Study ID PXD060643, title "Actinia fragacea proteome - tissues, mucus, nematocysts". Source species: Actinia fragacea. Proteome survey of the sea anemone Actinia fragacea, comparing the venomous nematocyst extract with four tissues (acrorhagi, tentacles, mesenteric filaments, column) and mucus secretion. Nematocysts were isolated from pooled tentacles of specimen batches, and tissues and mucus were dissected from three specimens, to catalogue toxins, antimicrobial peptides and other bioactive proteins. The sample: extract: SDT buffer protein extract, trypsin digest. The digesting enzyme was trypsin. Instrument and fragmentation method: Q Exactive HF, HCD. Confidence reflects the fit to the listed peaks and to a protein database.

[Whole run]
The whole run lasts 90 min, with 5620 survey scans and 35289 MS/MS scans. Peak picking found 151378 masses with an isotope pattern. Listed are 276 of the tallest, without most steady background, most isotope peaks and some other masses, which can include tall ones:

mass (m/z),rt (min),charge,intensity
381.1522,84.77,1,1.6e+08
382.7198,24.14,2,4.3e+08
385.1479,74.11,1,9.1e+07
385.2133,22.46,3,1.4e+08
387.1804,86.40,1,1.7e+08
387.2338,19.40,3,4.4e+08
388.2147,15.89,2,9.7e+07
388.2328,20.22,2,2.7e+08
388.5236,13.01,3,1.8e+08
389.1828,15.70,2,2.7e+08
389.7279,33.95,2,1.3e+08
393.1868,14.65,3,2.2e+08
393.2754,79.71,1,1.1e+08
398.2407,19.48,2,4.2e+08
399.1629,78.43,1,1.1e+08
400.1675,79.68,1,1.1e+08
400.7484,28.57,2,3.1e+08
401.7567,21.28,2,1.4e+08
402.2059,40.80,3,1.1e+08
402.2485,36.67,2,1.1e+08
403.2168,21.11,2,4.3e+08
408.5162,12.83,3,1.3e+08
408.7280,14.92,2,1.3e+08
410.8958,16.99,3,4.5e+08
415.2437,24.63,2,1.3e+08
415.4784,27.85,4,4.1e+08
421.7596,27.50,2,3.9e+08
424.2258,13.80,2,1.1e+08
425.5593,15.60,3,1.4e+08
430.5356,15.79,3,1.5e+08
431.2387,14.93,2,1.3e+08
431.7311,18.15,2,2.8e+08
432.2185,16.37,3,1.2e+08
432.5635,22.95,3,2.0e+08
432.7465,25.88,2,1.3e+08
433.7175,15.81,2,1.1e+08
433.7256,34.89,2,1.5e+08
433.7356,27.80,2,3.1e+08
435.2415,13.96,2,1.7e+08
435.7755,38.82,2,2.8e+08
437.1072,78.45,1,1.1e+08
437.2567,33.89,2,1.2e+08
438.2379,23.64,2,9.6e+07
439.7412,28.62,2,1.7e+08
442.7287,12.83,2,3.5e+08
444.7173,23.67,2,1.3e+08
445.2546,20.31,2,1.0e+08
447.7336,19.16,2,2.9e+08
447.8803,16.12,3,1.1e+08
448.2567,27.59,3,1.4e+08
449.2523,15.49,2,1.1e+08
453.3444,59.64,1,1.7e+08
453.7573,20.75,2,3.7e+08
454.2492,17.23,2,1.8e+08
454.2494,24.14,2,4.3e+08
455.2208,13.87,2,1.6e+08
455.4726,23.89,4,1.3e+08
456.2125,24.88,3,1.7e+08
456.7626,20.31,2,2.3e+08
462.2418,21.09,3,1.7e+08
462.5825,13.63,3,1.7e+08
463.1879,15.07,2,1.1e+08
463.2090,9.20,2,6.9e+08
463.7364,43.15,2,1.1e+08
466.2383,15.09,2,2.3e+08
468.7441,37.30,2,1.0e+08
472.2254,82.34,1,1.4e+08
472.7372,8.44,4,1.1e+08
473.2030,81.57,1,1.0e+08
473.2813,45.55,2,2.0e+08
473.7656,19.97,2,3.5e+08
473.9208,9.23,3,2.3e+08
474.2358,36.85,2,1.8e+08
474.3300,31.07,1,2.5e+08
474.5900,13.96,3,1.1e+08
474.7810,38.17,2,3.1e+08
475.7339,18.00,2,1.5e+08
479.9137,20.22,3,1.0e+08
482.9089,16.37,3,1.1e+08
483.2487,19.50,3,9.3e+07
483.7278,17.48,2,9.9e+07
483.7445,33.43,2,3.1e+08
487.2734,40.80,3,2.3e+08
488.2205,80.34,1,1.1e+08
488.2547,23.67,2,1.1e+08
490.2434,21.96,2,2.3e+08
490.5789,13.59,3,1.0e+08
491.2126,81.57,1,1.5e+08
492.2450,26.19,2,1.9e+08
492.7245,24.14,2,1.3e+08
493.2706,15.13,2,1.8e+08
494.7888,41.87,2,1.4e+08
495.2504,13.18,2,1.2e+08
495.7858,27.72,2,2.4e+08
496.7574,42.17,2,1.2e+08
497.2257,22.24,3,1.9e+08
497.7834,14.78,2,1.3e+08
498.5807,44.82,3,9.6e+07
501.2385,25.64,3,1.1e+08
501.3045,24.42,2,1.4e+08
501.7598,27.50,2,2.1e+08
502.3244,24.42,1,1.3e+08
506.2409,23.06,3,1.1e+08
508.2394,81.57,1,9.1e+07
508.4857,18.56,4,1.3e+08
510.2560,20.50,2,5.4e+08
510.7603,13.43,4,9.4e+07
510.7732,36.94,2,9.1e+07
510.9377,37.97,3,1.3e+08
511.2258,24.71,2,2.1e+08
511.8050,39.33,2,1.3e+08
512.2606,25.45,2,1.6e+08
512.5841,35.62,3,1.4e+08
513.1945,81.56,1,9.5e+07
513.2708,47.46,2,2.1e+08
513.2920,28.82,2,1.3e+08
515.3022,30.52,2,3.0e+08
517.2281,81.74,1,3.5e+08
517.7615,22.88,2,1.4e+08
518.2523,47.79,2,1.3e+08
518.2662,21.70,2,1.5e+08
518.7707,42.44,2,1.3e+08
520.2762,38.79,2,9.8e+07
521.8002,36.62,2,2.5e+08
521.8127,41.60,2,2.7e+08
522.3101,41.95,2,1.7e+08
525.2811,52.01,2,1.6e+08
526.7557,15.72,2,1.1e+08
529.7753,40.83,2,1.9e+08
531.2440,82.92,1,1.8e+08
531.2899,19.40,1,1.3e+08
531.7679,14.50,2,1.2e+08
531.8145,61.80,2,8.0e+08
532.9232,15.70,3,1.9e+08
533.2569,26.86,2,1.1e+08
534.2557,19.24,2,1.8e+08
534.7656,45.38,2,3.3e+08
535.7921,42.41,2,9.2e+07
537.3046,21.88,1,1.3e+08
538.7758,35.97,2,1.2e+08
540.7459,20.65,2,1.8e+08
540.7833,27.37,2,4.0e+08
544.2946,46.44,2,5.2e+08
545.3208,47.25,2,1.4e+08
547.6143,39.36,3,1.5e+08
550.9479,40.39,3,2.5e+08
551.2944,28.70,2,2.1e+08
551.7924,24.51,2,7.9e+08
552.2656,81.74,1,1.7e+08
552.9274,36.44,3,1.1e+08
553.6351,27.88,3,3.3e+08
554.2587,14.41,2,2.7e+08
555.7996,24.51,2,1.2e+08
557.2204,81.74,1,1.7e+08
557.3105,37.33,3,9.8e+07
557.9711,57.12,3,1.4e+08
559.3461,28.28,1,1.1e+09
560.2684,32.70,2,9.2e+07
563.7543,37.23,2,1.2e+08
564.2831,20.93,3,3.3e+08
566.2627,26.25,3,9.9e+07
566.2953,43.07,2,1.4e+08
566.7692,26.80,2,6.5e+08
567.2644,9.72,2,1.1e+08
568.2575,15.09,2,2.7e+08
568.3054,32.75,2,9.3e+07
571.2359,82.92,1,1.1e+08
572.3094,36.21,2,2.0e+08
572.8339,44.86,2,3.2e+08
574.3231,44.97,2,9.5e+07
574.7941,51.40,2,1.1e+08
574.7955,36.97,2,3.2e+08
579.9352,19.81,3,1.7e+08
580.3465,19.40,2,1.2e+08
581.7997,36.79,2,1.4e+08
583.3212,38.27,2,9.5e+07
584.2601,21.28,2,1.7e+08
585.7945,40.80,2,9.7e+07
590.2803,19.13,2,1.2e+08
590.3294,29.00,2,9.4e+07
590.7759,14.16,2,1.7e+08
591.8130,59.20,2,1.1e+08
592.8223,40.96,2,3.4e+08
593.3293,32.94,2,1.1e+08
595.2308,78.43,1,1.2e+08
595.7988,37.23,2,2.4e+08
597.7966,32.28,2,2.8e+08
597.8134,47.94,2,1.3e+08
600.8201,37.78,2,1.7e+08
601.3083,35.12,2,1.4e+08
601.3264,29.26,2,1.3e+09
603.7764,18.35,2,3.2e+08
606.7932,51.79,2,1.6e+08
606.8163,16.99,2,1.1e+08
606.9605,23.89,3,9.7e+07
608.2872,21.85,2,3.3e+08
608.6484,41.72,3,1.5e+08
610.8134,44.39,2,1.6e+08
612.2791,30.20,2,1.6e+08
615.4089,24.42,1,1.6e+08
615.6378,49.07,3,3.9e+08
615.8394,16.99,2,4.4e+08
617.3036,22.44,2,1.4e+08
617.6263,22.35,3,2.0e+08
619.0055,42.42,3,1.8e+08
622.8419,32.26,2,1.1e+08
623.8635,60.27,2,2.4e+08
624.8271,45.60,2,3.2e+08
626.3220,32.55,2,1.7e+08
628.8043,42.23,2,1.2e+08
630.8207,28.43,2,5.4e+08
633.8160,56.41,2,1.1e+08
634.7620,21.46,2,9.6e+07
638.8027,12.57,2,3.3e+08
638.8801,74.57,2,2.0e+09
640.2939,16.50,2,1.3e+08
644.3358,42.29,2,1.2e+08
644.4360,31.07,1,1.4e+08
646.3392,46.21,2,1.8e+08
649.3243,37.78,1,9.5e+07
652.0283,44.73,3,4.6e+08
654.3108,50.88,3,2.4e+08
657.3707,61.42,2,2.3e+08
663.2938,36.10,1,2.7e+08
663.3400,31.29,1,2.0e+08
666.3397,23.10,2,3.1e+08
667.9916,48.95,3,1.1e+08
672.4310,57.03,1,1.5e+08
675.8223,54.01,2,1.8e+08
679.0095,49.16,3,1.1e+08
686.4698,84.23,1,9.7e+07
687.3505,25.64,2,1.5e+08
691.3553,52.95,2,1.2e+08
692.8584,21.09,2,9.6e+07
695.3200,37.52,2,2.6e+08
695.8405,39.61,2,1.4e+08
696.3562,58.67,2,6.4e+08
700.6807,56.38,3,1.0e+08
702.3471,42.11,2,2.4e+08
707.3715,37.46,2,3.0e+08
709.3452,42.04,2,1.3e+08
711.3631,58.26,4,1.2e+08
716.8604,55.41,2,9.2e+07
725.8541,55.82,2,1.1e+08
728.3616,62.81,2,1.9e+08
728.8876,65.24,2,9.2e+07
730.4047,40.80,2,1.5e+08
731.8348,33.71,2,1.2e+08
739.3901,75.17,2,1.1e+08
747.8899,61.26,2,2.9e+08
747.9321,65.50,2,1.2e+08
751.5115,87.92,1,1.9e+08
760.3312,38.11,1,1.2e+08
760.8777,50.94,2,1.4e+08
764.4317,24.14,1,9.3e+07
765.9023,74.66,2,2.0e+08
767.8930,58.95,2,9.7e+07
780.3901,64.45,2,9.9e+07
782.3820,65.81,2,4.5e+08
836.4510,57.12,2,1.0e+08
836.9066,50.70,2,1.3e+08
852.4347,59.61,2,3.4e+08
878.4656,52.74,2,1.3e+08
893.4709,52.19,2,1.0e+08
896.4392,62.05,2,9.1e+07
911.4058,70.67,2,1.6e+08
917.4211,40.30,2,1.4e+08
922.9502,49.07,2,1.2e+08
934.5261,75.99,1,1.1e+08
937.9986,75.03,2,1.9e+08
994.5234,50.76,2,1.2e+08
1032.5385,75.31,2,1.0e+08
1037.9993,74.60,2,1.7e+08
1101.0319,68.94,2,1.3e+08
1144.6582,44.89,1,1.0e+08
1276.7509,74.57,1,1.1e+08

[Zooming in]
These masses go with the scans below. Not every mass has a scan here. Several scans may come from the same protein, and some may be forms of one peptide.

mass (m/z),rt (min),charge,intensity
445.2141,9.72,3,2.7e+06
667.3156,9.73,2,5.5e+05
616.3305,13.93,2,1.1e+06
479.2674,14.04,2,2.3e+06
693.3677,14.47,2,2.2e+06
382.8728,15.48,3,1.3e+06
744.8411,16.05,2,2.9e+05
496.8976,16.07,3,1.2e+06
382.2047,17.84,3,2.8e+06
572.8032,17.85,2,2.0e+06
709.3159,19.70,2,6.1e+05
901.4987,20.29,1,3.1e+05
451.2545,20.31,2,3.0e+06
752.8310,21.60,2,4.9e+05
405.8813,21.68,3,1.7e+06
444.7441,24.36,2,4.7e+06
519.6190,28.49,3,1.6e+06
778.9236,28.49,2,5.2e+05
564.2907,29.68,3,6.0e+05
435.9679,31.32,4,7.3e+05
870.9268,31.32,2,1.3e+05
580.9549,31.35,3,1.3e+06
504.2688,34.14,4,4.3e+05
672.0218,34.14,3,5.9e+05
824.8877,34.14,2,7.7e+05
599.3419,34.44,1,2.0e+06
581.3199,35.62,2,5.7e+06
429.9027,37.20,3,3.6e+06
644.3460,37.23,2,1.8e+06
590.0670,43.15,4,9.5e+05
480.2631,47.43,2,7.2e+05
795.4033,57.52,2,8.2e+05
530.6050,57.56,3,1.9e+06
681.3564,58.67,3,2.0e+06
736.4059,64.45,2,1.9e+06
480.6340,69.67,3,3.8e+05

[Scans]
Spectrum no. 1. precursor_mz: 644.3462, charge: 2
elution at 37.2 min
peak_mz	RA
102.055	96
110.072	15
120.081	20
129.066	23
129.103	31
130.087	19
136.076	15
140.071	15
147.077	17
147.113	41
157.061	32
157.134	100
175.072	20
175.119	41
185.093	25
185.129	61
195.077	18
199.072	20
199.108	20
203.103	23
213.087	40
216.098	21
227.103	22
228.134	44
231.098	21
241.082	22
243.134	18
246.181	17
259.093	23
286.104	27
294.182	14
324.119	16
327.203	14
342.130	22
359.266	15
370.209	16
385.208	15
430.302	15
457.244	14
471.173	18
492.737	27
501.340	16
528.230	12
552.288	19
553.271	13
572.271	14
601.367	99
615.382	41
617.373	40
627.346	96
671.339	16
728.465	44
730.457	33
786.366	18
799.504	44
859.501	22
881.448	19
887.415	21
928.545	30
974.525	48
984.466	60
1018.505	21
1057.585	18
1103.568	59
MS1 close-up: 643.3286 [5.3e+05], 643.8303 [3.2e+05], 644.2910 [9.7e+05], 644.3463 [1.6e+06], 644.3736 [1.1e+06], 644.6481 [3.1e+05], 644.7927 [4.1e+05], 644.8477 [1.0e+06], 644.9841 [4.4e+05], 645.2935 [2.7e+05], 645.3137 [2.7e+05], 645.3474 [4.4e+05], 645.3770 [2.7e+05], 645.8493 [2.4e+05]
Sequence: ALEDEINSLRK
Probability correct: 90%
Matched peaks: {"102.055": "immonium E", "129.103": "y1-H2O", "130.087": "y1-NH3", "147.113": "y1", "157.134": "a2", "185.129": "b2", "552.288": "y9(2+)", "617.373": "y5", "730.457": "y6", "859.501": "y7", "974.525": "y8", "1103.568": "y9"}

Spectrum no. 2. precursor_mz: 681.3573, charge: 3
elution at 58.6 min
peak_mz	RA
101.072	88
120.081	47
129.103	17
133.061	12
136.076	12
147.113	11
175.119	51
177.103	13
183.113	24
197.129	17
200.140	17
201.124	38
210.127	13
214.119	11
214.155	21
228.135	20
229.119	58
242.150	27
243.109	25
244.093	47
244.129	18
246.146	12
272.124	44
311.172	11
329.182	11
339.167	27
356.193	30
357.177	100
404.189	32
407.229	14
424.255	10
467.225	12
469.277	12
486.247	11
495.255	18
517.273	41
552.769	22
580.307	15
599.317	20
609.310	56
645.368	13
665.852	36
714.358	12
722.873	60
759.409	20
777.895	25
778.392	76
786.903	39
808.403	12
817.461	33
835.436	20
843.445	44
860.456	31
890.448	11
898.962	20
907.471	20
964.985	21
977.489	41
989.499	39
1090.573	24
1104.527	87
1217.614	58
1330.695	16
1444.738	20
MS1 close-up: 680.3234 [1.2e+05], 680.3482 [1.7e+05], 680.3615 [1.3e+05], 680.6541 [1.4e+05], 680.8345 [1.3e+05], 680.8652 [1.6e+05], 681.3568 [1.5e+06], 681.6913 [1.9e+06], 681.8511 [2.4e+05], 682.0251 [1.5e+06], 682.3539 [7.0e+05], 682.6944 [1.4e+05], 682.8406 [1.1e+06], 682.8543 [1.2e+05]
Sequence: LDQLQNLLDETNKLNDR
Probability correct: 99%
Matched peaks: {"101.072": "immonium Q", "175.119": "y1", "200.140": "internal NL-CO", "201.124": "a2", "214.155": "internal QL-CO", "228.135": "internal NL", "229.119": "b2", "242.150": "internal QL", "243.109": "internal QN", "244.093": "internal DQ", "329.182": "a3", "339.167": "b3-H2O", "356.193": "internal LQN", "357.177": "b3", "404.189": "y3", "469.277": "internal LQNL", "486.247": "y8-H2O(2+)", "495.255": "y8(2+)", "517.273": "y4", "552.769": "y9(2+)", "580.307": "b5-H2O", "609.310": "y10(2+)", "645.368": "y5", "665.852": "y11(2+)", "714.358": "y12-NH3(2+)", "722.873": "y12(2+)", "759.409": "y6", "777.895": "y13-H2O(2+)", "778.392": "y13-NH3(2+)", "786.903": "y13(2+)", "843.445": "y14(2+)", "860.456": "y7", "898.962": "y15-NH3(2+)", "907.471": "y15(2+)", "964.985": "y16(2+)", "989.499": "y8", "1104.527": "y9", "1217.614": "y10", "1330.695": "y11", "1444.738": "y12"}

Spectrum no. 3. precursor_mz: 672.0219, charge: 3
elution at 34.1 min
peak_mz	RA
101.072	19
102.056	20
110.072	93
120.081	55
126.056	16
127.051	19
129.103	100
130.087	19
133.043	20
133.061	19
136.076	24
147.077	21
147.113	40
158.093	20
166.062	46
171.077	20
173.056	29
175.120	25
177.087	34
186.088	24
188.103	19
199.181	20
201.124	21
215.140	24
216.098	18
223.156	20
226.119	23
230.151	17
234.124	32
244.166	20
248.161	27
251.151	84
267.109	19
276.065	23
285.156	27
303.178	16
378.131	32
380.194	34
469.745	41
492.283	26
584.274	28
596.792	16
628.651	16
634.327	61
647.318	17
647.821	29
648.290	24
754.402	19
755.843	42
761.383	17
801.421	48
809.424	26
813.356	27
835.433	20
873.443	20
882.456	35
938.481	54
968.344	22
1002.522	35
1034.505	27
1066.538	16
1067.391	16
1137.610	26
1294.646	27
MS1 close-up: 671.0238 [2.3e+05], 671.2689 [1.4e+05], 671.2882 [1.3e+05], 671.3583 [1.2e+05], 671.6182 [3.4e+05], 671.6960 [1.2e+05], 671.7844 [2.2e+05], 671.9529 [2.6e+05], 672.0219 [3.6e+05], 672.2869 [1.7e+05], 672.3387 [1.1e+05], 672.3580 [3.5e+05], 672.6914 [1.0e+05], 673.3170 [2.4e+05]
Sequence: IHEQLVDLQHENAALQR
Probability correct: 99%
Matched peaks: {"101.072": "immonium Q", "102.056": "immonium E", "110.072": "immonium H", "158.093": "y1-NH3", "175.120": "y1", "223.156": "a2", "251.151": "b2", "303.178": "y2", "380.194": "b3", "469.745": "y8(2+)", "634.327": "y16(3+)", "801.421": "y7", "809.424": "y14-NH3(2+)", "835.433": "b7", "873.443": "y15-H2O(2+)", "882.456": "y15(2+)", "938.481": "y8", "1066.538": "y9", "1294.646": "y11"}

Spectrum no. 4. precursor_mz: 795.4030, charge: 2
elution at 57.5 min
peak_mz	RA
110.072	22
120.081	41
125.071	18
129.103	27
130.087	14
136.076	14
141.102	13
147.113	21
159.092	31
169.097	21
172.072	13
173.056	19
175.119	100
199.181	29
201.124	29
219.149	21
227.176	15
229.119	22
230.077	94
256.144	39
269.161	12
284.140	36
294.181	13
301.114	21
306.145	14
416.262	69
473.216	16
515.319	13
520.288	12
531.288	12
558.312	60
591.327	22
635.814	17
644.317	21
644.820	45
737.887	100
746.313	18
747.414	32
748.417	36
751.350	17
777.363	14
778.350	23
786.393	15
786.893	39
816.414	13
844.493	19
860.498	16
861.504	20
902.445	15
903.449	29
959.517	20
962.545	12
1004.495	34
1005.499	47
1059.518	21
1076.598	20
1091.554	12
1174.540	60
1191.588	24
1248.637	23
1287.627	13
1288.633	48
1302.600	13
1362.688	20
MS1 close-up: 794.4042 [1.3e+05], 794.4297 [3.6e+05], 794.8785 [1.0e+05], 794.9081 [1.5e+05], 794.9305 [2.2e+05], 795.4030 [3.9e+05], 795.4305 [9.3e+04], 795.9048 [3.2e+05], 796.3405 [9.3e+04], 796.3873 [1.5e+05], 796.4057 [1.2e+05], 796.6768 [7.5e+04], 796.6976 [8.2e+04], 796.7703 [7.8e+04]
Sequence: DLMDRDSIIDQLR
Probability correct: 99%
Matched peaks: {"175.119": "y1", "201.124": "a2", "229.119": "b2", "416.262": "y3", "531.288": "y4", "558.312": "y9(2+)", "737.887": "y12(2+)", "746.313": "b6", "786.393": "parent-H2O(2+)", "786.893": "parent-NH3(2+)", "844.493": "y7", "959.517": "y8", "1059.518": "b9", "1174.540": "b10", "1302.600": "b11"}

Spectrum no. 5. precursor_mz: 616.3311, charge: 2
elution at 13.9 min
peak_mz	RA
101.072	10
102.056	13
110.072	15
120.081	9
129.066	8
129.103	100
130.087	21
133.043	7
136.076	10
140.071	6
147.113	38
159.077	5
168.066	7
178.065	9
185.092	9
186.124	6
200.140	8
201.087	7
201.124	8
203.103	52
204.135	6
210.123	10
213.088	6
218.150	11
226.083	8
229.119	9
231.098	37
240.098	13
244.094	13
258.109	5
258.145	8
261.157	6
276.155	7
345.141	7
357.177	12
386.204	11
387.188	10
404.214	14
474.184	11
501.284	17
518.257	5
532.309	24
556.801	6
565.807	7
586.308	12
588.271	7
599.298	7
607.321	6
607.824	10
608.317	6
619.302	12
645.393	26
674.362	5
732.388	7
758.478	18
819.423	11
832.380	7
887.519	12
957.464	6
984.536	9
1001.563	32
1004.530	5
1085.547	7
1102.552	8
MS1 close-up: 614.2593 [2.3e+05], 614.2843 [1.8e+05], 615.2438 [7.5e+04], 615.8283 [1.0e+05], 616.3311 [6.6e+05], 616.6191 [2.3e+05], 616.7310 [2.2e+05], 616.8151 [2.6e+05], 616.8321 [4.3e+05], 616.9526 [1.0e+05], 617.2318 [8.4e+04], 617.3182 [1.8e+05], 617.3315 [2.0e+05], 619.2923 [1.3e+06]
Sequence: TENELLKQEK
Probability correct: 99%
Matched peaks: {"101.072": "immonium Q", "102.056": "immonium E", "129.103": "y1-H2O", "130.087": "y1-NH3", "147.113": "y1", "203.103": "a2", "213.088": "b2-H2O", "226.083": "internal EN-H2O", "231.098": "b2", "240.098": "internal QE-H2O", "244.094": "internal EN", "258.109": "internal QE", "258.145": "y2-H2O", "276.155": "y2", "345.141": "b3", "357.177": "internal NEL", "386.204": "y3-H2O", "387.188": "y3-NH3", "404.214": "y3", "474.184": "b4", "501.284": "y8(2+)", "532.309": "y4", "556.801": "y9-H2O(2+)", "565.807": "y9(2+)", "607.321": "parent-H2O(2+)", "645.393": "y5", "758.478": "y6", "887.519": "y7", "984.536": "y8-NH3", "1001.563": "y8", "1085.547": "b9"}

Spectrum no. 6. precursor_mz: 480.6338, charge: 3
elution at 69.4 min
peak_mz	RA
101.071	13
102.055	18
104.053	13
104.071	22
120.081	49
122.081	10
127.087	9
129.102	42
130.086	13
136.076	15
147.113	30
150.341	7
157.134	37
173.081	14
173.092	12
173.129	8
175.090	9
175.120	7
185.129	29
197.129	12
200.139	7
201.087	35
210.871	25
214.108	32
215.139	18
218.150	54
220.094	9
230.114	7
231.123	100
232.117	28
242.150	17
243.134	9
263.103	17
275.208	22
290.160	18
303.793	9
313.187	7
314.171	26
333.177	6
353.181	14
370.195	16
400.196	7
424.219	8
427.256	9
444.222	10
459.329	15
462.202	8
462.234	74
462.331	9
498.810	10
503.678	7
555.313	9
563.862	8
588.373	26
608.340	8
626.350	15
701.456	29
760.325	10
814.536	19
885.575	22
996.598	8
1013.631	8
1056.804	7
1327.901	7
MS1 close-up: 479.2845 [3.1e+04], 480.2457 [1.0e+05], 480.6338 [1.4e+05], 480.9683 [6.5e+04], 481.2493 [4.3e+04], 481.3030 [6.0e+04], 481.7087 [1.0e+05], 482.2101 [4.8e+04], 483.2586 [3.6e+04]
Sequence: IAELQALIEALKK
Probability correct: 99%
Matched peaks: {"101.071": "immonium Q", "102.055": "immonium E", "129.102": "y1-H2O", "130.086": "y1-NH3", "147.113": "y1", "157.134": "a2", "185.129": "b2", "275.208": "y2", "313.187": "internal LQA", "314.171": "b3", "427.256": "b4", "459.329": "y4", "498.810": "y9-NH3(2+)", "555.313": "b5", "563.862": "y10(2+)", "588.373": "y5", "608.340": "b6-H2O", "626.350": "b6", "701.456": "y6", "814.536": "y7", "885.575": "y8", "996.598": "y9-NH3", "1013.631": "y9"}

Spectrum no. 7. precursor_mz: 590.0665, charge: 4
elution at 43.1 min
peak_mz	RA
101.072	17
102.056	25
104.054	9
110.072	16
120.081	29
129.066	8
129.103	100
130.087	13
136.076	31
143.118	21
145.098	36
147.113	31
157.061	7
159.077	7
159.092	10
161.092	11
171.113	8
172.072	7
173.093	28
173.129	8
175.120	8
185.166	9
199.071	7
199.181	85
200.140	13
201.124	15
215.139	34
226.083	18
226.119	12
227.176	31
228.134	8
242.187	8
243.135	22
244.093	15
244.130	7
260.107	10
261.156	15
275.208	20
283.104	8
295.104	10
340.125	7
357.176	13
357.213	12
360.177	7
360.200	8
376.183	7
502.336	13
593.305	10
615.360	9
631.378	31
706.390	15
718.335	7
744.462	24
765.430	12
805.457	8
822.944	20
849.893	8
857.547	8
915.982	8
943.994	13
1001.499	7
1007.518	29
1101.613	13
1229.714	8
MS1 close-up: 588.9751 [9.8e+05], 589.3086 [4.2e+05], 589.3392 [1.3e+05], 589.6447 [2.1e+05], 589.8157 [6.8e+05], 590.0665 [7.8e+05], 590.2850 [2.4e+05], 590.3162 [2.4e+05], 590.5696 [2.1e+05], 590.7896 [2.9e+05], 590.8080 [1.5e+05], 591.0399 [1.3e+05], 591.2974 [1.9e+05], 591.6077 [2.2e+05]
Sequence: ILENGGQDSNVKDELIENLKK selected as M+1
Probability correct: 95%
Runners-up: ILEN[Deamidated]GGQDSNVKDELIENLKK, 5%
Matched peaks, assuming the first: {"101.072": "immonium Q", "102.056": "immonium E", "129.103": "y1-H2O", "130.087": "y1-NH3", "147.113": "y1", "199.181": "a2", "227.176": "b2", "275.208": "y2", "357.176": "internal LEN", "502.336": "y4", "615.360": "y10(2+)", "631.378": "y5", "744.462": "y6", "765.430": "y13(2+)", "822.944": "y14(2+)", "857.547": "y7", "943.994": "y17(2+)", "1101.613": "y9", "1229.714": "y10"}

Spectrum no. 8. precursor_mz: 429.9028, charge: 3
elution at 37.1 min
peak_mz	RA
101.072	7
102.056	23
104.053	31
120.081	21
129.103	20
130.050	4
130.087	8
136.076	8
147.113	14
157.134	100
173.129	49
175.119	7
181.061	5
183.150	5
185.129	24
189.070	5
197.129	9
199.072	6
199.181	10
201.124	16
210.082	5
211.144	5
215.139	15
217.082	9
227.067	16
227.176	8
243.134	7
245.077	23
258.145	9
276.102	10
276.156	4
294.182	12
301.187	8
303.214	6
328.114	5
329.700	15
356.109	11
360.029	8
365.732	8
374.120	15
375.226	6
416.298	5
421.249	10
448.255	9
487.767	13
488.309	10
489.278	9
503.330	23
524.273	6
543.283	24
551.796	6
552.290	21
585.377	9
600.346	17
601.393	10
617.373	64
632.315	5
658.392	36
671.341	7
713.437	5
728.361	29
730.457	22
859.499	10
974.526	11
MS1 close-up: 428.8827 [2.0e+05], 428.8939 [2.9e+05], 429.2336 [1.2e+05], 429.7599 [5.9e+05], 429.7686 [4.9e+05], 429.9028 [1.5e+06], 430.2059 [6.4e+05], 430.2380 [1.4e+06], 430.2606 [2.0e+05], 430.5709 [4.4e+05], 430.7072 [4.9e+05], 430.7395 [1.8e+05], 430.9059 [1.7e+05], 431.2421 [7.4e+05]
Same neutral mass as scan 1, at another charge and at about the same time. Recurring here: scan 1's b2, y1, y5, y6, y7, y8 and y9(2+).
Sequence: ALEDEINSLRK
Probability correct: 99%
Matched peaks: {"102.056": "immonium E", "129.103": "y1-H2O", "130.087": "y1-NH3", "147.113": "y1", "157.134": "a2", "173.129": "internal SL-CO", "185.129": "b2", "201.124": "internal SL", "215.139": "internal LE-CO", "217.082": "internal ED-CO", "227.067": "internal ED-H2O", "243.134": "internal LE", "245.077": "internal ED", "303.214": "y2", "356.109": "internal EDE-H2O", "365.732": "y6(2+)", "374.120": "internal EDE", "416.298": "y3", "421.249": "y7-H2O(2+)", "487.767": "y8(2+)", "503.330": "y4", "543.283": "y9-H2O(2+)", "552.290": "y9(2+)", "600.346": "y5-NH3", "617.373": "y5", "713.437": "y6-NH3", "730.457": "y6", "859.499": "y7", "974.526": "y8"}
Probably mixed in: SGLLLVEK, charge 2, m/z 429.77; its peaks: b3 258.145, y2 276.156, y3 375.226, y4 488.309, y5 601.393

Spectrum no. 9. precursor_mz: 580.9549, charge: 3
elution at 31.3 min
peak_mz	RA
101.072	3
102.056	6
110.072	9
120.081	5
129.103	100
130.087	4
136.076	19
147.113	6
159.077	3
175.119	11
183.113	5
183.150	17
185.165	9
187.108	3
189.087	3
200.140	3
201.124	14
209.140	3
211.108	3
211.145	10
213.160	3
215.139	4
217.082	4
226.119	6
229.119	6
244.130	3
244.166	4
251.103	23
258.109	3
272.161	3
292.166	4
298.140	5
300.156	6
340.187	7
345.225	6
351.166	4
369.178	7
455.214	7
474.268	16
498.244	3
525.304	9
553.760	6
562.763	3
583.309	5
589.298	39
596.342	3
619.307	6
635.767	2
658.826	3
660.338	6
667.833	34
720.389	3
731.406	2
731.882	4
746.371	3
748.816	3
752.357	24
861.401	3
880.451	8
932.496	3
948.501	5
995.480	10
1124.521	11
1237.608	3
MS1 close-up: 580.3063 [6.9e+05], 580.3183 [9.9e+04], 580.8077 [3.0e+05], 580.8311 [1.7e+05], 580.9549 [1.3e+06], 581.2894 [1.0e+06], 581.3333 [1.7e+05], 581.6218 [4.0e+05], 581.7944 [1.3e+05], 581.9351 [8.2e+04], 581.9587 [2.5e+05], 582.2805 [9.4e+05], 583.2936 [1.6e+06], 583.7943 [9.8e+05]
Sequence: DYKPLEDKYDEAVR
Probability correct: 99%
Matched peaks: {"102.056": "immonium E", "136.076": "immonium Y", "175.119": "y1", "183.150": "internal PL-CO", "211.145": "internal PL", "244.130": "internal DK", "251.103": "a2", "292.166": "internal YK", "300.156": "internal EAV", "340.187": "internal PLE", "345.225": "y3", "455.214": "internal PLED", "474.268": "y4", "498.244": "y8(2+)", "553.760": "y9-H2O(2+)", "562.763": "y9(2+)", "583.309": "internal PLEDK", "589.298": "y5", "619.307": "y10(2+)", "658.826": "y11-H2O(2+)", "667.833": "y11(2+)", "731.882": "y12(2+)", "746.371": "b6", "752.357": "y6", "861.401": "b7", "880.451": "y7", "995.480": "y8", "1124.521": "y9", "1237.608": "y10"}

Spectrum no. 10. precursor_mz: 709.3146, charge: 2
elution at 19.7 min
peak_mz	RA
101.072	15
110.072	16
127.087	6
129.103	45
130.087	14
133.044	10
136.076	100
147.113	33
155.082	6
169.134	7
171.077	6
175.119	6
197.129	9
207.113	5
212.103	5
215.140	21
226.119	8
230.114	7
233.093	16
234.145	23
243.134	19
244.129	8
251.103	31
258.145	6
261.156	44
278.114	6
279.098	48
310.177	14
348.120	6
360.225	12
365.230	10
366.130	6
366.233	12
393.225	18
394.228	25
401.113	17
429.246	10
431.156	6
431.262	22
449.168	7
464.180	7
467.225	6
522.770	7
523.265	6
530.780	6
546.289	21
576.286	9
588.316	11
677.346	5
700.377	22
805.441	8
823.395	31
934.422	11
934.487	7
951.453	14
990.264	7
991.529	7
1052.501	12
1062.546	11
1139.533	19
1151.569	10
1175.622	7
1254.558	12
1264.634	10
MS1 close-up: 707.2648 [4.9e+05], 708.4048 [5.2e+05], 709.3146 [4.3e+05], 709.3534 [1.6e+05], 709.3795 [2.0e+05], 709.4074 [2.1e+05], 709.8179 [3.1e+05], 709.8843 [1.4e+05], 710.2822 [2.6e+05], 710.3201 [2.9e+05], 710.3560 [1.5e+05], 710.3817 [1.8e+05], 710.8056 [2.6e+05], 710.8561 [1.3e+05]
Sequence: YDSTQNYDAVNK
Probability correct: 99%
Matched peaks: {"101.072": "immonium Q", "129.103": "y1-H2O", "130.087": "y1-NH3", "136.076": "immonium Y", "147.113": "y1", "212.103": "internal TQ-H2O", "230.114": "internal TQ", "244.129": "y2-NH3", "251.103": "a2", "261.156": "y2", "278.114": "internal NY", "279.098": "b2", "348.120": "b3-H2O", "360.225": "y3", "366.130": "b3", "431.262": "y4", "449.168": "b4-H2O", "464.180": "internal NYDA", "467.225": "y8-H2O(2+)", "546.289": "y5", "823.395": "y7", "934.422": "y8-NH3", "951.453": "y8", "1052.501": "y9", "1139.533": "y10", "1254.558": "y11"}

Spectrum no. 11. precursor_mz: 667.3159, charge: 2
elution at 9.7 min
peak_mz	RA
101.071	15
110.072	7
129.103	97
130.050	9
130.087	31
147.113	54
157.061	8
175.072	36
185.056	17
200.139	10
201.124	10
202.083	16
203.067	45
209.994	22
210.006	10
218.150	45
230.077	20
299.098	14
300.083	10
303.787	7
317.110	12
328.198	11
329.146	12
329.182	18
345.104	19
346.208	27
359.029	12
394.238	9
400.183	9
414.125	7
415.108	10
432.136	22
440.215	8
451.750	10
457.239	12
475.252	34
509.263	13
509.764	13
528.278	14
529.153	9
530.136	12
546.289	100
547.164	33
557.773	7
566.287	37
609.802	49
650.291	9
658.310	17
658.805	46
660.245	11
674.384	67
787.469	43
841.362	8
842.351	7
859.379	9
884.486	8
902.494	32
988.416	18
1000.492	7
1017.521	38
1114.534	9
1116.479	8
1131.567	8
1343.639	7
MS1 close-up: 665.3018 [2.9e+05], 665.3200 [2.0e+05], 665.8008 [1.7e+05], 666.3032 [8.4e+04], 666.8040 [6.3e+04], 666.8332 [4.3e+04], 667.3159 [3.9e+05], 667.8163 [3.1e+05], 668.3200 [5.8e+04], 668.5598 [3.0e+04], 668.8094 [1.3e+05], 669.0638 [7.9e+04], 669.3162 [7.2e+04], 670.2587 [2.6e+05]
Sequence: DSNDDLKAEQAK
Probability correct: 99%
Matched peaks: {"101.071": "immonium Q", "129.103": "y1-H2O", "130.087": "y1-NH3", "147.113": "y1", "175.072": "a2", "185.056": "b2-H2O", "200.139": "y2-H2O", "201.124": "y2-NH3", "202.083": "internal SN", "203.067": "b2", "218.150": "y2", "230.077": "internal ND", "299.098": "b3-H2O", "300.083": "b3-NH3", "317.110": "b3", "328.198": "y3-H2O", "329.146": "internal AEQ", "329.182": "y3-NH3", "345.104": "internal NDD", "346.208": "y3", "394.238": "y7(2+)", "400.183": "internal AEQA", "414.125": "b4-H2O", "415.108": "b4-NH3", "432.136": "b4", "451.750": "y8(2+)", "457.239": "y4-H2O", "475.252": "y4", "509.263": "y9(2+)", "509.764": "y9(2+) iso1", "528.278": "y5-H2O", "529.153": "b5-H2O", "530.136": "b5-NH3", "546.289": "y5", "547.164": "b5", "557.773": "y10-NH3(2+)", "566.287": "y10(2+)", "609.802": "y11(2+)", "658.310": "parent-H2O(2+)", "658.805": "parent-NH3(2+)", "660.245": "b6", "674.384": "y6", "787.469": "y7", "841.362": "b8-H2O", "842.351": "b8-NH3", "859.379": "b8", "884.486": "y8-H2O", "902.494": "y8", "988.416": "b9", "1000.492": "y9-NH3", "1017.521": "y9", "1114.534": "y10-NH3", "1116.479": "b10", "1131.567": "y10"}

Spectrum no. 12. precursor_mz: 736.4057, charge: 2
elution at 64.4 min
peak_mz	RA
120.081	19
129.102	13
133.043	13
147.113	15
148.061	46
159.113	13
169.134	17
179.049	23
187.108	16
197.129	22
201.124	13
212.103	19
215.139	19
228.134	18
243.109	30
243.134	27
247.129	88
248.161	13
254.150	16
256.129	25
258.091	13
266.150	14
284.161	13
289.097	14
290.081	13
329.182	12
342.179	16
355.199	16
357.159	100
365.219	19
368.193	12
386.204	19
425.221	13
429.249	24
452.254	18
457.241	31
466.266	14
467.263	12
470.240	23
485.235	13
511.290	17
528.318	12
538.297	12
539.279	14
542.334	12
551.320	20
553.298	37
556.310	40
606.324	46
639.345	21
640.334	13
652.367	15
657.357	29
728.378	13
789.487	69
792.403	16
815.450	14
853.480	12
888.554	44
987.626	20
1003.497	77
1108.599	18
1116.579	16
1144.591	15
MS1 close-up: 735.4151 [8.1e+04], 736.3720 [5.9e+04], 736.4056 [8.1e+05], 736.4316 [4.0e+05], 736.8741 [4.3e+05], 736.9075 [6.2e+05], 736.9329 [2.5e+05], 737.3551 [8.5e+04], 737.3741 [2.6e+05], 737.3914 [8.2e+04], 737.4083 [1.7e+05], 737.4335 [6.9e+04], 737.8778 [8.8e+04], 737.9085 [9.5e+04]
Sequence: ASLNAVTPVSVSVVE
Probability correct: 99%
Matched peaks: {"148.061": "y1", "247.129": "y2", "254.150": "b3-H2O", "266.150": "internal PVS-H2O", "284.161": "internal PVS", "368.193": "b4-H2O", "386.204": "b4", "429.249": "a5", "457.241": "b5", "528.318": "a6", "538.297": "b6-H2O", "539.279": "b6-NH3", "556.310": "b6", "639.345": "b7-H2O", "640.334": "b7-NH3", "657.357": "b7", "815.450": "y8", "853.480": "b9", "1108.599": "b12-H2O"}

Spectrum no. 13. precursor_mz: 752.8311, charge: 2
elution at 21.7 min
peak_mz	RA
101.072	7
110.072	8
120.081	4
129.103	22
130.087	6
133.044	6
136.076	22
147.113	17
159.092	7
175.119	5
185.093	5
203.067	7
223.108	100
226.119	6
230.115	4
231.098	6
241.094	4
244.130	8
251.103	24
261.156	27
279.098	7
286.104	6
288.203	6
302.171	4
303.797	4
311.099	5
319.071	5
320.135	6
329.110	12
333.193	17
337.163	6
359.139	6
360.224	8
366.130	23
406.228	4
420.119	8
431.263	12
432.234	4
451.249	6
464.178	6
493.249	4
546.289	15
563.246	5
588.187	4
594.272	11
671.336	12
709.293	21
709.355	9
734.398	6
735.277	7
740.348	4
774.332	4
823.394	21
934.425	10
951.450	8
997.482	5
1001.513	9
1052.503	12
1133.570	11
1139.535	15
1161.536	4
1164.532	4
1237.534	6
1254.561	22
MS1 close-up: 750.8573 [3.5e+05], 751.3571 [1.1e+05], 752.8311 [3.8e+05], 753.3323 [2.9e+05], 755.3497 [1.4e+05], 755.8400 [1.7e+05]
Compared with scan 10, this peptide measures about 87.03 Da heavier. Recurring here: that scan's y3, y4, y5, y7, y8, y9, y10 and y11. Shifted by that mass: that scan's b2 to 366.130 (b3 here).
Sequence: SYDSTQNYDAVNK
Probability correct: 99%
Matched peaks: {"101.072": "immonium Q", "129.103": "y1-H2O", "130.087": "y1-NH3", "136.076": "immonium Y", "147.113": "y1", "203.067": "internal DS", "223.108": "a2", "230.115": "internal TQ", "244.130": "y2-NH3", "251.103": "b2", "261.156": "y2", "279.098": "internal YD", "360.224": "y3", "366.130": "b3", "431.263": "y4", "464.178": "internal NYDA", "546.289": "y5", "709.355": "y6", "823.394": "y7", "934.425": "y8-NH3", "951.450": "y8", "1052.503": "y9", "1139.535": "y10", "1237.534": "y11-NH3", "1254.561": "y11"}

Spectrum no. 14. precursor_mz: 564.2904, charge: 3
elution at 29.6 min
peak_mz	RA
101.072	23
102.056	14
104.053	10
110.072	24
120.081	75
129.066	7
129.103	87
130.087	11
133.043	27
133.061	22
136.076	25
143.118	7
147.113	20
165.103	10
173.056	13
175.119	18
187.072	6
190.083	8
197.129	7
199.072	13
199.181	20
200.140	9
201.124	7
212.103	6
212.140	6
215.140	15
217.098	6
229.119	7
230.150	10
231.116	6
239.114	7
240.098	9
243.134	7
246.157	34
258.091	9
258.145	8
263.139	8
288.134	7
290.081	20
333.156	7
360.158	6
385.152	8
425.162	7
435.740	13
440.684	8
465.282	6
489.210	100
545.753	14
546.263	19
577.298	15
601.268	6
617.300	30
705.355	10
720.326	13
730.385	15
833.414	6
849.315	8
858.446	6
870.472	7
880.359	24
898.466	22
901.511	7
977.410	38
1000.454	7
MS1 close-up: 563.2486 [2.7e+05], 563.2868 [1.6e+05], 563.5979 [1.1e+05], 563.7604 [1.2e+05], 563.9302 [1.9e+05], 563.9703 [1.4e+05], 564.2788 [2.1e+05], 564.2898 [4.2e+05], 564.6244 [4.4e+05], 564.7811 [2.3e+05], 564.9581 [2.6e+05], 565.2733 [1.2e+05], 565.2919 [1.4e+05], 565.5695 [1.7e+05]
Sequence: KYDGLQQQLANADAR
Probability correct: 99%
Matched peaks: {"101.072": "immonium Q", "136.076": "immonium Y", "175.119": "y1", "246.157": "y2", "546.263": "y5", "577.298": "b5", "617.300": "y6", "705.355": "b6", "730.385": "y7", "833.414": "b7", "858.446": "y8"}

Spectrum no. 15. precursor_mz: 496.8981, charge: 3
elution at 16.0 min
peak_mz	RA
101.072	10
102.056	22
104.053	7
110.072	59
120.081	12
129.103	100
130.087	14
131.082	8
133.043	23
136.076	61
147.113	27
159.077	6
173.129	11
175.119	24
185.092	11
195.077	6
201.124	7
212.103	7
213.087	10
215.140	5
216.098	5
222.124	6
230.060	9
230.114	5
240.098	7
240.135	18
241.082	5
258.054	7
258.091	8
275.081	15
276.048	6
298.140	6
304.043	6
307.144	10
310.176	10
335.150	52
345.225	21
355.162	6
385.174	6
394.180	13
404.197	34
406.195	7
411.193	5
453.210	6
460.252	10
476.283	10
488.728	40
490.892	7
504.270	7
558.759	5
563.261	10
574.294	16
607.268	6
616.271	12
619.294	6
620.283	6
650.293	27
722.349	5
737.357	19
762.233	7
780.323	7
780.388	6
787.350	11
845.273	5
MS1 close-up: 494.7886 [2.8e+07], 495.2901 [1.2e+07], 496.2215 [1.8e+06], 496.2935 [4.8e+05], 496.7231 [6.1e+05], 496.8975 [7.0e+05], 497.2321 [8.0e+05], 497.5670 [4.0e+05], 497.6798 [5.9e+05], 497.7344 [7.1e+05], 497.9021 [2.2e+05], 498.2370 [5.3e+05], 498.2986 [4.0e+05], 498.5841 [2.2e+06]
Sequence: EKDSLEHSLDC[Carbamidomethyl]R
Probability correct: 99%
Matched peaks: {"102.056": "a1", "110.072": "immonium H", "133.043": "immonium C(cam)", "175.119": "y1", "240.135": "b2-H2O", "335.150": "y2", "355.162": "b3-H2O", "385.174": "y6-H2O(2+)", "394.180": "y6(2+)", "411.193": "b7-H2O(2+)", "453.210": "internal HSLD", "490.892": "parent-H2O(3+)", "558.759": "y9(2+)", "563.261": "y4", "607.268": "y10-H2O(2+)", "616.271": "y10(2+)", "650.293": "y5", "787.350": "y6"}

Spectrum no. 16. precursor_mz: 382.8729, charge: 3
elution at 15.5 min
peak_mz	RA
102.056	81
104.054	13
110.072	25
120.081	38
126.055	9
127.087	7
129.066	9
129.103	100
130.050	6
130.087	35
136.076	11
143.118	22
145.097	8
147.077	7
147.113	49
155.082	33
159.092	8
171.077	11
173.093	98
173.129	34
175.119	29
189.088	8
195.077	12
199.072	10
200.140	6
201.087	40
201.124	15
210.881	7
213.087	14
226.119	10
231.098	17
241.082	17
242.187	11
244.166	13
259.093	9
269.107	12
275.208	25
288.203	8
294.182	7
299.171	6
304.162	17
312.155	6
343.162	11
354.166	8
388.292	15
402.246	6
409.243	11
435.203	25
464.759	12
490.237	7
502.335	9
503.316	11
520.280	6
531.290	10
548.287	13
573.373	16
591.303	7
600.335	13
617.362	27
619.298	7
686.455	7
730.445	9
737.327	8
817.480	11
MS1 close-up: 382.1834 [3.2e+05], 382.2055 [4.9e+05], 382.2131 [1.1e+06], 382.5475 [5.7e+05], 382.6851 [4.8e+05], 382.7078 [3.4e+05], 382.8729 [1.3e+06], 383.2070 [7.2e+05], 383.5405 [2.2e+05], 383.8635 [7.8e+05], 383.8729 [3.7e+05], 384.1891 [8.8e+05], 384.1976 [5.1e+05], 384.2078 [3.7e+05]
Sequence: AEESLNDLKK
Probability correct: 99%
Matched peaks: {"102.056": "immonium E", "129.103": "y1-H2O", "130.087": "y1-NH3", "147.113": "y1", "173.093": "a2", "201.087": "b2", "275.208": "y2", "343.162": "internal LND", "388.292": "y3", "409.243": "y7(2+)", "464.759": "y8-H2O(2+)", "503.316": "y4", "600.335": "y5-NH3", "617.362": "y5", "730.445": "y6", "817.480": "y7"}

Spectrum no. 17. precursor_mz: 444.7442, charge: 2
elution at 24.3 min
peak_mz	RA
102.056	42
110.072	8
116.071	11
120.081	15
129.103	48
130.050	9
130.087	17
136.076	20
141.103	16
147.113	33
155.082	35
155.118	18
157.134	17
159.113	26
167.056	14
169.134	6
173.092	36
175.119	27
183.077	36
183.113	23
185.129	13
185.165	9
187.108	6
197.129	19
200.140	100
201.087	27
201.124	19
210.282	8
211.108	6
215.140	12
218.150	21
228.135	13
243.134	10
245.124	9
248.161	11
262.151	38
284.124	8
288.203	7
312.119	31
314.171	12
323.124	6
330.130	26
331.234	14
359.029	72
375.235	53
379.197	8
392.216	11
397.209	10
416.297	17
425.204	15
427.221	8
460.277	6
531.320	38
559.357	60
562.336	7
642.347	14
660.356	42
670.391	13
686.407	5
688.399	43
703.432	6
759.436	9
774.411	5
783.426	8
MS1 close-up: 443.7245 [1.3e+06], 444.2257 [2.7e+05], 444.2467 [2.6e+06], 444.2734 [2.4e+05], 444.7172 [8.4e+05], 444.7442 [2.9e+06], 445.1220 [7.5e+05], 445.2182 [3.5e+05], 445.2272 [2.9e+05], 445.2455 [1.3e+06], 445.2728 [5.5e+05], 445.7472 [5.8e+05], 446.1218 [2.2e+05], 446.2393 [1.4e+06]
Sequence: EAELALSR
Probability correct: 99%
Matched peaks: {"102.056": "a1", "173.092": "a2", "175.119": "y1", "183.077": "b2-H2O", "201.087": "b2", "245.124": "y2-NH3", "262.151": "y2", "312.119": "b3-H2O", "314.171": "internal AEL", "330.130": "b3", "375.235": "y3", "425.204": "b4-H2O", "559.357": "y5", "670.391": "y6-H2O", "688.399": "y6", "759.436": "y7"}

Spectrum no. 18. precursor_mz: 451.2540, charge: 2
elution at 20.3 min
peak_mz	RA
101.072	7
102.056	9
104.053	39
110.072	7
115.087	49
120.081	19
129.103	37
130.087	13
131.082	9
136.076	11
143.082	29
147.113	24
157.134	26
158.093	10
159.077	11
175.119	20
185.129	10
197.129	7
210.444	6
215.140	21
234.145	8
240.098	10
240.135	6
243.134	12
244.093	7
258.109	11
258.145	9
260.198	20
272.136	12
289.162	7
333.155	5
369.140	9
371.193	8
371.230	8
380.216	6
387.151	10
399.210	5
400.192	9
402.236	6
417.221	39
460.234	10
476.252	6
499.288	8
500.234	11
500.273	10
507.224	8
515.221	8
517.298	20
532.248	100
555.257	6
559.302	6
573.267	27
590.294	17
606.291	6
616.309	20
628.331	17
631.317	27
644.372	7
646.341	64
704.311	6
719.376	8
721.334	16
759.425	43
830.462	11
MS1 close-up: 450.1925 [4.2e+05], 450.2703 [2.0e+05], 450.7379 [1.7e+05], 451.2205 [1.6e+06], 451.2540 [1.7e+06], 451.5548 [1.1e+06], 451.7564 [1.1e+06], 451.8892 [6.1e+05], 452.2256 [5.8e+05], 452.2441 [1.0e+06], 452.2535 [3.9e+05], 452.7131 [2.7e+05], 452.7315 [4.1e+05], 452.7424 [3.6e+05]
Sequence: AAIEQELK
Probability correct: 99%
Matched peaks: {"101.072": "immonium Q", "102.056": "immonium E", "115.087": "a2", "129.103": "y1-H2O", "130.087": "y1-NH3", "143.082": "b2", "147.113": "y1", "260.198": "y2", "369.140": "internal EQE-H2O", "371.193": "internal IEQ", "371.230": "y3-H2O", "380.216": "y6(2+)", "387.151": "internal EQE", "499.288": "y4-H2O", "500.234": "internal IEQE", "500.273": "y4-NH3", "517.298": "y4", "628.331": "y5-H2O", "646.341": "y5", "759.425": "y6", "830.462": "y7"}

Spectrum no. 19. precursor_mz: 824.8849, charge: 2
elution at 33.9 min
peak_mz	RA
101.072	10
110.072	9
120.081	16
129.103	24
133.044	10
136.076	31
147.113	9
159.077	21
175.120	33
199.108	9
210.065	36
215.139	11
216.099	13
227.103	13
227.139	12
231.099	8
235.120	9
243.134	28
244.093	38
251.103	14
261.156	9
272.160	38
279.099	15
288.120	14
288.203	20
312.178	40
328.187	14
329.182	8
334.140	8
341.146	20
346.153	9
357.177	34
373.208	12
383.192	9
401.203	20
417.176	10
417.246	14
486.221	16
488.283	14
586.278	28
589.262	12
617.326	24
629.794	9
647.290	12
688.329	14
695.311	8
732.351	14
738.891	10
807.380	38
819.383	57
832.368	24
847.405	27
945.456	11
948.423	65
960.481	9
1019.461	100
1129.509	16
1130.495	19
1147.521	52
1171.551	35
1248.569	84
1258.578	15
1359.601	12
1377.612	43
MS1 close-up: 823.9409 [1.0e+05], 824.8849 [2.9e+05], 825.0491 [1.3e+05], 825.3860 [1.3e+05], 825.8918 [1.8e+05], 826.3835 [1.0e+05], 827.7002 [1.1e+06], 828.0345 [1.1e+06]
Sequence: SAIETQAESDEAEIR
Probability correct: 99%
Matched peaks: {"101.072": "immonium Q", "159.077": "b2", "175.120": "y1", "215.139": "internal IE-CO", "231.099": "internal ET", "243.134": "internal IE", "272.160": "b3", "288.120": "internal AES", "288.203": "y2", "373.208": "a4", "383.192": "b4-H2O", "401.203": "b4", "417.246": "y3", "488.283": "y4", "617.326": "y5", "732.351": "y6", "819.383": "y7", "948.423": "y8", "1019.461": "y9", "1129.509": "y10-H2O", "1130.495": "y10-NH3", "1147.521": "y10", "1248.569": "y11", "1359.601": "y12-H2O", "1377.612": "y12"}

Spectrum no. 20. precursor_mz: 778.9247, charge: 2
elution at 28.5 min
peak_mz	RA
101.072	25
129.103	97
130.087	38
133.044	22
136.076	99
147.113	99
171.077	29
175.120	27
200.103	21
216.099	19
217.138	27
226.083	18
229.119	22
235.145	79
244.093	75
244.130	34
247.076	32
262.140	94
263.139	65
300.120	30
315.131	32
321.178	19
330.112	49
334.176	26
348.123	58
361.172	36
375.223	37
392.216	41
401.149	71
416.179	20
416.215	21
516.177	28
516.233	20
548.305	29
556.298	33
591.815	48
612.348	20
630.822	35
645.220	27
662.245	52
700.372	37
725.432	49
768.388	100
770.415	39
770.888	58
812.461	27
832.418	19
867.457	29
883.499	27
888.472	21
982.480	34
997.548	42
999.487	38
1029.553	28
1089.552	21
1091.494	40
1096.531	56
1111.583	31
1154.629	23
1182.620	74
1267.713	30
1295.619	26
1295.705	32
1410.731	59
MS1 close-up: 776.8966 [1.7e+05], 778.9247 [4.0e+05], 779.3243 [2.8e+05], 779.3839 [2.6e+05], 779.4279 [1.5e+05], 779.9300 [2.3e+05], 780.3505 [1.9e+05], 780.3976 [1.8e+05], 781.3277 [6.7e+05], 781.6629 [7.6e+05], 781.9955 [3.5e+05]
Sequence: LRENVLSANNALDK
Probability correct: 99%
Matched peaks: {"129.103": "y1-H2O", "130.087": "y1-NH3", "147.113": "y1", "244.130": "y2-H2O", "262.140": "y2", "375.223": "y3", "556.298": "b10(2+)", "591.815": "b11(2+)", "612.348": "b5", "725.432": "b6", "770.415": "parent-NH3(2+)", "812.461": "b7", "832.418": "y8", "883.499": "b8", "997.548": "b9", "1111.583": "b10", "1154.629": "a11", "1182.620": "b11", "1267.713": "a12", "1295.705": "b12", "1410.731": "b13"}

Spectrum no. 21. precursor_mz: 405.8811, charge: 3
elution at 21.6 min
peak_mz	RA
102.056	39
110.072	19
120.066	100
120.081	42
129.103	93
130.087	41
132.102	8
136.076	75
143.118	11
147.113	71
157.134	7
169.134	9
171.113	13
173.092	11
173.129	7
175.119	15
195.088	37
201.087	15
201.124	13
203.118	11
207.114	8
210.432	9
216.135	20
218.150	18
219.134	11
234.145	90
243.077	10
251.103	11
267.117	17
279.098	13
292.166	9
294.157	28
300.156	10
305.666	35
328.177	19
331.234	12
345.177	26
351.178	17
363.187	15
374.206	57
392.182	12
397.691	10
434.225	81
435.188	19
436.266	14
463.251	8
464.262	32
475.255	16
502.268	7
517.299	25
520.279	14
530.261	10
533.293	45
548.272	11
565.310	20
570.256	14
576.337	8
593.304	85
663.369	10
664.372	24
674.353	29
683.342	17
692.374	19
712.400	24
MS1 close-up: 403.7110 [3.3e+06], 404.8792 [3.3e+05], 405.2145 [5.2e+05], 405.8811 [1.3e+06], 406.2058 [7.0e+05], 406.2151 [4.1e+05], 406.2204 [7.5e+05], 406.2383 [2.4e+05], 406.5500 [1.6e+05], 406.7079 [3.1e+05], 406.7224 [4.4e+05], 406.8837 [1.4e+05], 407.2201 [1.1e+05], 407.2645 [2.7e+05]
Sequence: YKDYLVAESK
Probability correct: 99%
Matched peaks: {"102.056": "immonium E", "129.103": "y1-H2O", "130.087": "y1-NH3", "136.076": "immonium Y", "147.113": "y1", "173.092": "y3-H2O(2+)", "216.135": "y2-H2O", "234.145": "y2", "292.166": "b2", "300.156": "internal VAE", "345.177": "y3-H2O", "363.187": "y3", "392.182": "internal DYL", "434.225": "y4", "520.279": "internal KDYL", "533.293": "y5", "570.256": "b4", "683.342": "b5"}

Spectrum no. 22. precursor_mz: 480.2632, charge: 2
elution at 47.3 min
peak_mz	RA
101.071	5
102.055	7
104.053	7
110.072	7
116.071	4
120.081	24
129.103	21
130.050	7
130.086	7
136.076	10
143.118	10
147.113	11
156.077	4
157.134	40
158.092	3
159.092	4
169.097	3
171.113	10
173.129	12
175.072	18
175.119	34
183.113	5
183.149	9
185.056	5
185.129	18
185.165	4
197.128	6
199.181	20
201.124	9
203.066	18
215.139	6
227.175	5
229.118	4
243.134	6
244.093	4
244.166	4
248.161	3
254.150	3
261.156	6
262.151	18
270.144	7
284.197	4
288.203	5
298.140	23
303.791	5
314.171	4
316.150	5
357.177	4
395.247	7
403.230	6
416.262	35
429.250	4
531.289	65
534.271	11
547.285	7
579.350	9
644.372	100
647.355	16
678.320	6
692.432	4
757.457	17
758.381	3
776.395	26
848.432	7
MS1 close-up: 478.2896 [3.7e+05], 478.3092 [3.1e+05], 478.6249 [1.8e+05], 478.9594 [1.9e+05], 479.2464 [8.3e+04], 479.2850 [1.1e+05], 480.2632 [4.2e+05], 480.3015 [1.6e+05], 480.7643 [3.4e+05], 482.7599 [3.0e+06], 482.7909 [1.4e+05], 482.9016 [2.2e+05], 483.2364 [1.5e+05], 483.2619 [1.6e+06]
Against scan 4, the neutral mass is about 630.28 Da lighter. The peaks in common include that scan's y1, y3 and y4.
Sequence: DSIIDQLR
Probability correct: 99%
Matched peaks: {"101.071": "immonium Q", "158.092": "y1-NH3", "173.129": "internal SI-CO", "175.072": "a2", "175.119": "y1", "183.113": "internal SI-H2O", "185.056": "b2-H2O", "199.181": "internal II-CO", "201.124": "internal SI", "203.066": "b2", "227.175": "internal II", "229.118": "internal ID", "244.093": "internal DQ", "288.203": "y2", "298.140": "b3-H2O", "316.150": "b3", "357.177": "internal IDQ", "416.262": "y3", "531.289": "y4", "644.372": "y5", "757.457": "y6"}

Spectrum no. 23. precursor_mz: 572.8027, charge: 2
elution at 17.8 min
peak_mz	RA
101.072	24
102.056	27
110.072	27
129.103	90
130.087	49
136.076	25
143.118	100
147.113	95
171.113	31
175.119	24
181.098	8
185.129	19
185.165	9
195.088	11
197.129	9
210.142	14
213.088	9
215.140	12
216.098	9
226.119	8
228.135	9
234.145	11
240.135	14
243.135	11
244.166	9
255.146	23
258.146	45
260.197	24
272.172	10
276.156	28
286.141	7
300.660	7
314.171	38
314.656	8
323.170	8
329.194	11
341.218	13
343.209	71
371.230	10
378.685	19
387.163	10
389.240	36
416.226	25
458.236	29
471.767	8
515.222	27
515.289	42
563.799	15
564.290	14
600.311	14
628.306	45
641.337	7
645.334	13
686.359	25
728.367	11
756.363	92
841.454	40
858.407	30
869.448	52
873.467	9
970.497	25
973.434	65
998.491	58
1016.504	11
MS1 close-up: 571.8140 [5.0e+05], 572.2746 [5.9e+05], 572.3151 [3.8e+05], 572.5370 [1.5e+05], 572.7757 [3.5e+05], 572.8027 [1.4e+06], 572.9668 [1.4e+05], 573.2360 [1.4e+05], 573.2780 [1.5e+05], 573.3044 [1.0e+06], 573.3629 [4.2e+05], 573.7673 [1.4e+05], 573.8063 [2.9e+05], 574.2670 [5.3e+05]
Sequence: DRDQLQLEK
Probability correct: 99%
Matched peaks: {"101.072": "immonium Q", "102.056": "immonium E", "129.103": "y1-H2O", "130.087": "y1-NH3", "147.113": "y1", "258.146": "y2-H2O", "276.156": "y2", "314.656": "b5(2+)", "371.230": "y3-H2O", "378.685": "b6(2+)", "387.163": "b3", "389.240": "y3", "515.222": "b4", "515.289": "y8(2+)", "563.799": "parent-H2O(2+)", "564.290": "parent-NH3(2+)", "600.311": "a5", "628.306": "b5", "728.367": "a6", "756.363": "b6", "841.454": "a7", "869.448": "b7", "873.467": "y7", "970.497": "a8", "998.491": "b8"}
Probably mixed in: GIDGDNGVSGPR, charge 2, m/z 572.27; its peaks: b2 171.113, y1 175.119, y2 272.172, b3 286.141, y3 329.194, y4 416.226, y7 686.359, y9 858.407, y10 973.434

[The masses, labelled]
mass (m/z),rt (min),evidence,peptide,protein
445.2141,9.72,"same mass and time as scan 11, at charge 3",DSNDDLKAEQAK,Major antigen-like (A0A6P8IMP2)
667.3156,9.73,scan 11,DSNDDLKAEQAK,Major antigen-like (A0A6P8IMP2)
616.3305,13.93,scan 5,TENELLKQEK,Major antigen-like (A0A6P8IMP2)
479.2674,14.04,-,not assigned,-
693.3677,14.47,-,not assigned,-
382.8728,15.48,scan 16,AEESLNDLKK,Major antigen-like (A0A6P8IMP2)
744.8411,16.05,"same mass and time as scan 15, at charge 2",EKDSLEHSLDC[Carbamidomethyl]R,Major antigen-like (A0A6P8IMP2)
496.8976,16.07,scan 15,EKDSLEHSLDC[Carbamidomethyl]R,Major antigen-like (A0A6P8IMP2)
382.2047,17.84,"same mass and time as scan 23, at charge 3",DRDQLQLEK,Major antigen-like (A0A6P8IMP2)
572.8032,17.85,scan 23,DRDQLQLEK,Major antigen-like (A0A6P8IMP2)
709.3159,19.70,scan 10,YDSTQNYDAVNK,Major antigen-like (A0A6P8IMP2)
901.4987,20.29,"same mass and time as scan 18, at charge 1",AAIEQELK,Major antigen-like (A0A6P8IMP2)
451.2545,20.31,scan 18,AAIEQELK,Major antigen-like (A0A6P8IMP2)
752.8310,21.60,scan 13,SYDSTQNYDAVNK,Major antigen-like (A0A6P8IMP2)
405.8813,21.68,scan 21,YKDYLVAESK,Major antigen-like (A0A6P8IMP2)
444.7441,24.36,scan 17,EAELALSR,Major antigen-like (A0A6P8IMP2)
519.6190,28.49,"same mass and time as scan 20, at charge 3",LRENVLSANNALDK,Major antigen-like (A0A6P8IMP2)
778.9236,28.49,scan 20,LRENVLSANNALDK,Major antigen-like (A0A6P8IMP2)
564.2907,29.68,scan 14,KYDGLQQQLANADAR,Major antigen-like (A0A6P8IMP2)
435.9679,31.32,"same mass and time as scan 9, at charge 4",DYKPLEDKYDEAVR,Major antigen-like (A0A6P8IMP2)
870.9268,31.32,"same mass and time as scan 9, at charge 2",DYKPLEDKYDEAVR,Major antigen-like (A0A6P8IMP2)
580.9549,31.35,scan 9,DYKPLEDKYDEAVR,Major antigen-like (A0A6P8IMP2)
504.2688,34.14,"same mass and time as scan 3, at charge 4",IHEQLVDLQHENAALQR,Major antigen-like (A0A6P8IMP2)
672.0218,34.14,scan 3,IHEQLVDLQHENAALQR,Major antigen-like (A0A6P8IMP2)
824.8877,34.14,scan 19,SAIETQAESDEAEIR,Major antigen-like (A0A6P8IMP2)
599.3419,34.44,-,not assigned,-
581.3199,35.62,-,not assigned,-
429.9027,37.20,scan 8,ALEDEINSLRK,Major antigen-like (A0A6P8IMP2)
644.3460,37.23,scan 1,ALEDEINSLRK,Major antigen-like (A0A6P8IMP2)
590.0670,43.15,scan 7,ILENGGQDSNVKDELIENLKK selected as M+1,Major antigen-like (A0A6P8IMP2)
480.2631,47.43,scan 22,DSIIDQLR,Major antigen-like (A0A6P8IMP2)
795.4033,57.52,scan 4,DLMDRDSIIDQLR,Major antigen-like (A0A6P8IMP2)
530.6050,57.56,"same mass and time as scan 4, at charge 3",DLMDRDSIIDQLR,Major antigen-like (A0A6P8IMP2)
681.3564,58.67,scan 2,LDQLQNLLDETNKLNDR,Major antigen-like (A0A6P8IMP2)
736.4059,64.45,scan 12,ASLNAVTPVSVSVVE,Major antigen-like (A0A6P8IMP2)
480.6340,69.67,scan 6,IAELQALIEALKK,Major antigen-like (A0A6P8IMP2)

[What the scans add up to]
- Scans 1, 2, 3, 4, 5, 6, 7, 8, 9, 10, 11, 12, 13, 14, 15, 16, 17, 18, 19, 20, 21, 22 and 23: 22 peptides of Major antigen-like (LOC116302483, A0A6P8IMP2, Actinia tenebrosa). These scans cover residues 1162-1172, 1198-1212, 1270-1286, 1290-1297, 1317-1331, 1405-1416, 1644-1657, 1721-1741, 1753-1766, 1855-1880, 2036-2050, 2105-2116, 2149-2156, 2207-2216, 2259-2275, 2287-2299, 2423-2431, 2455-2464 and 2499-2508 of its 3012 residues.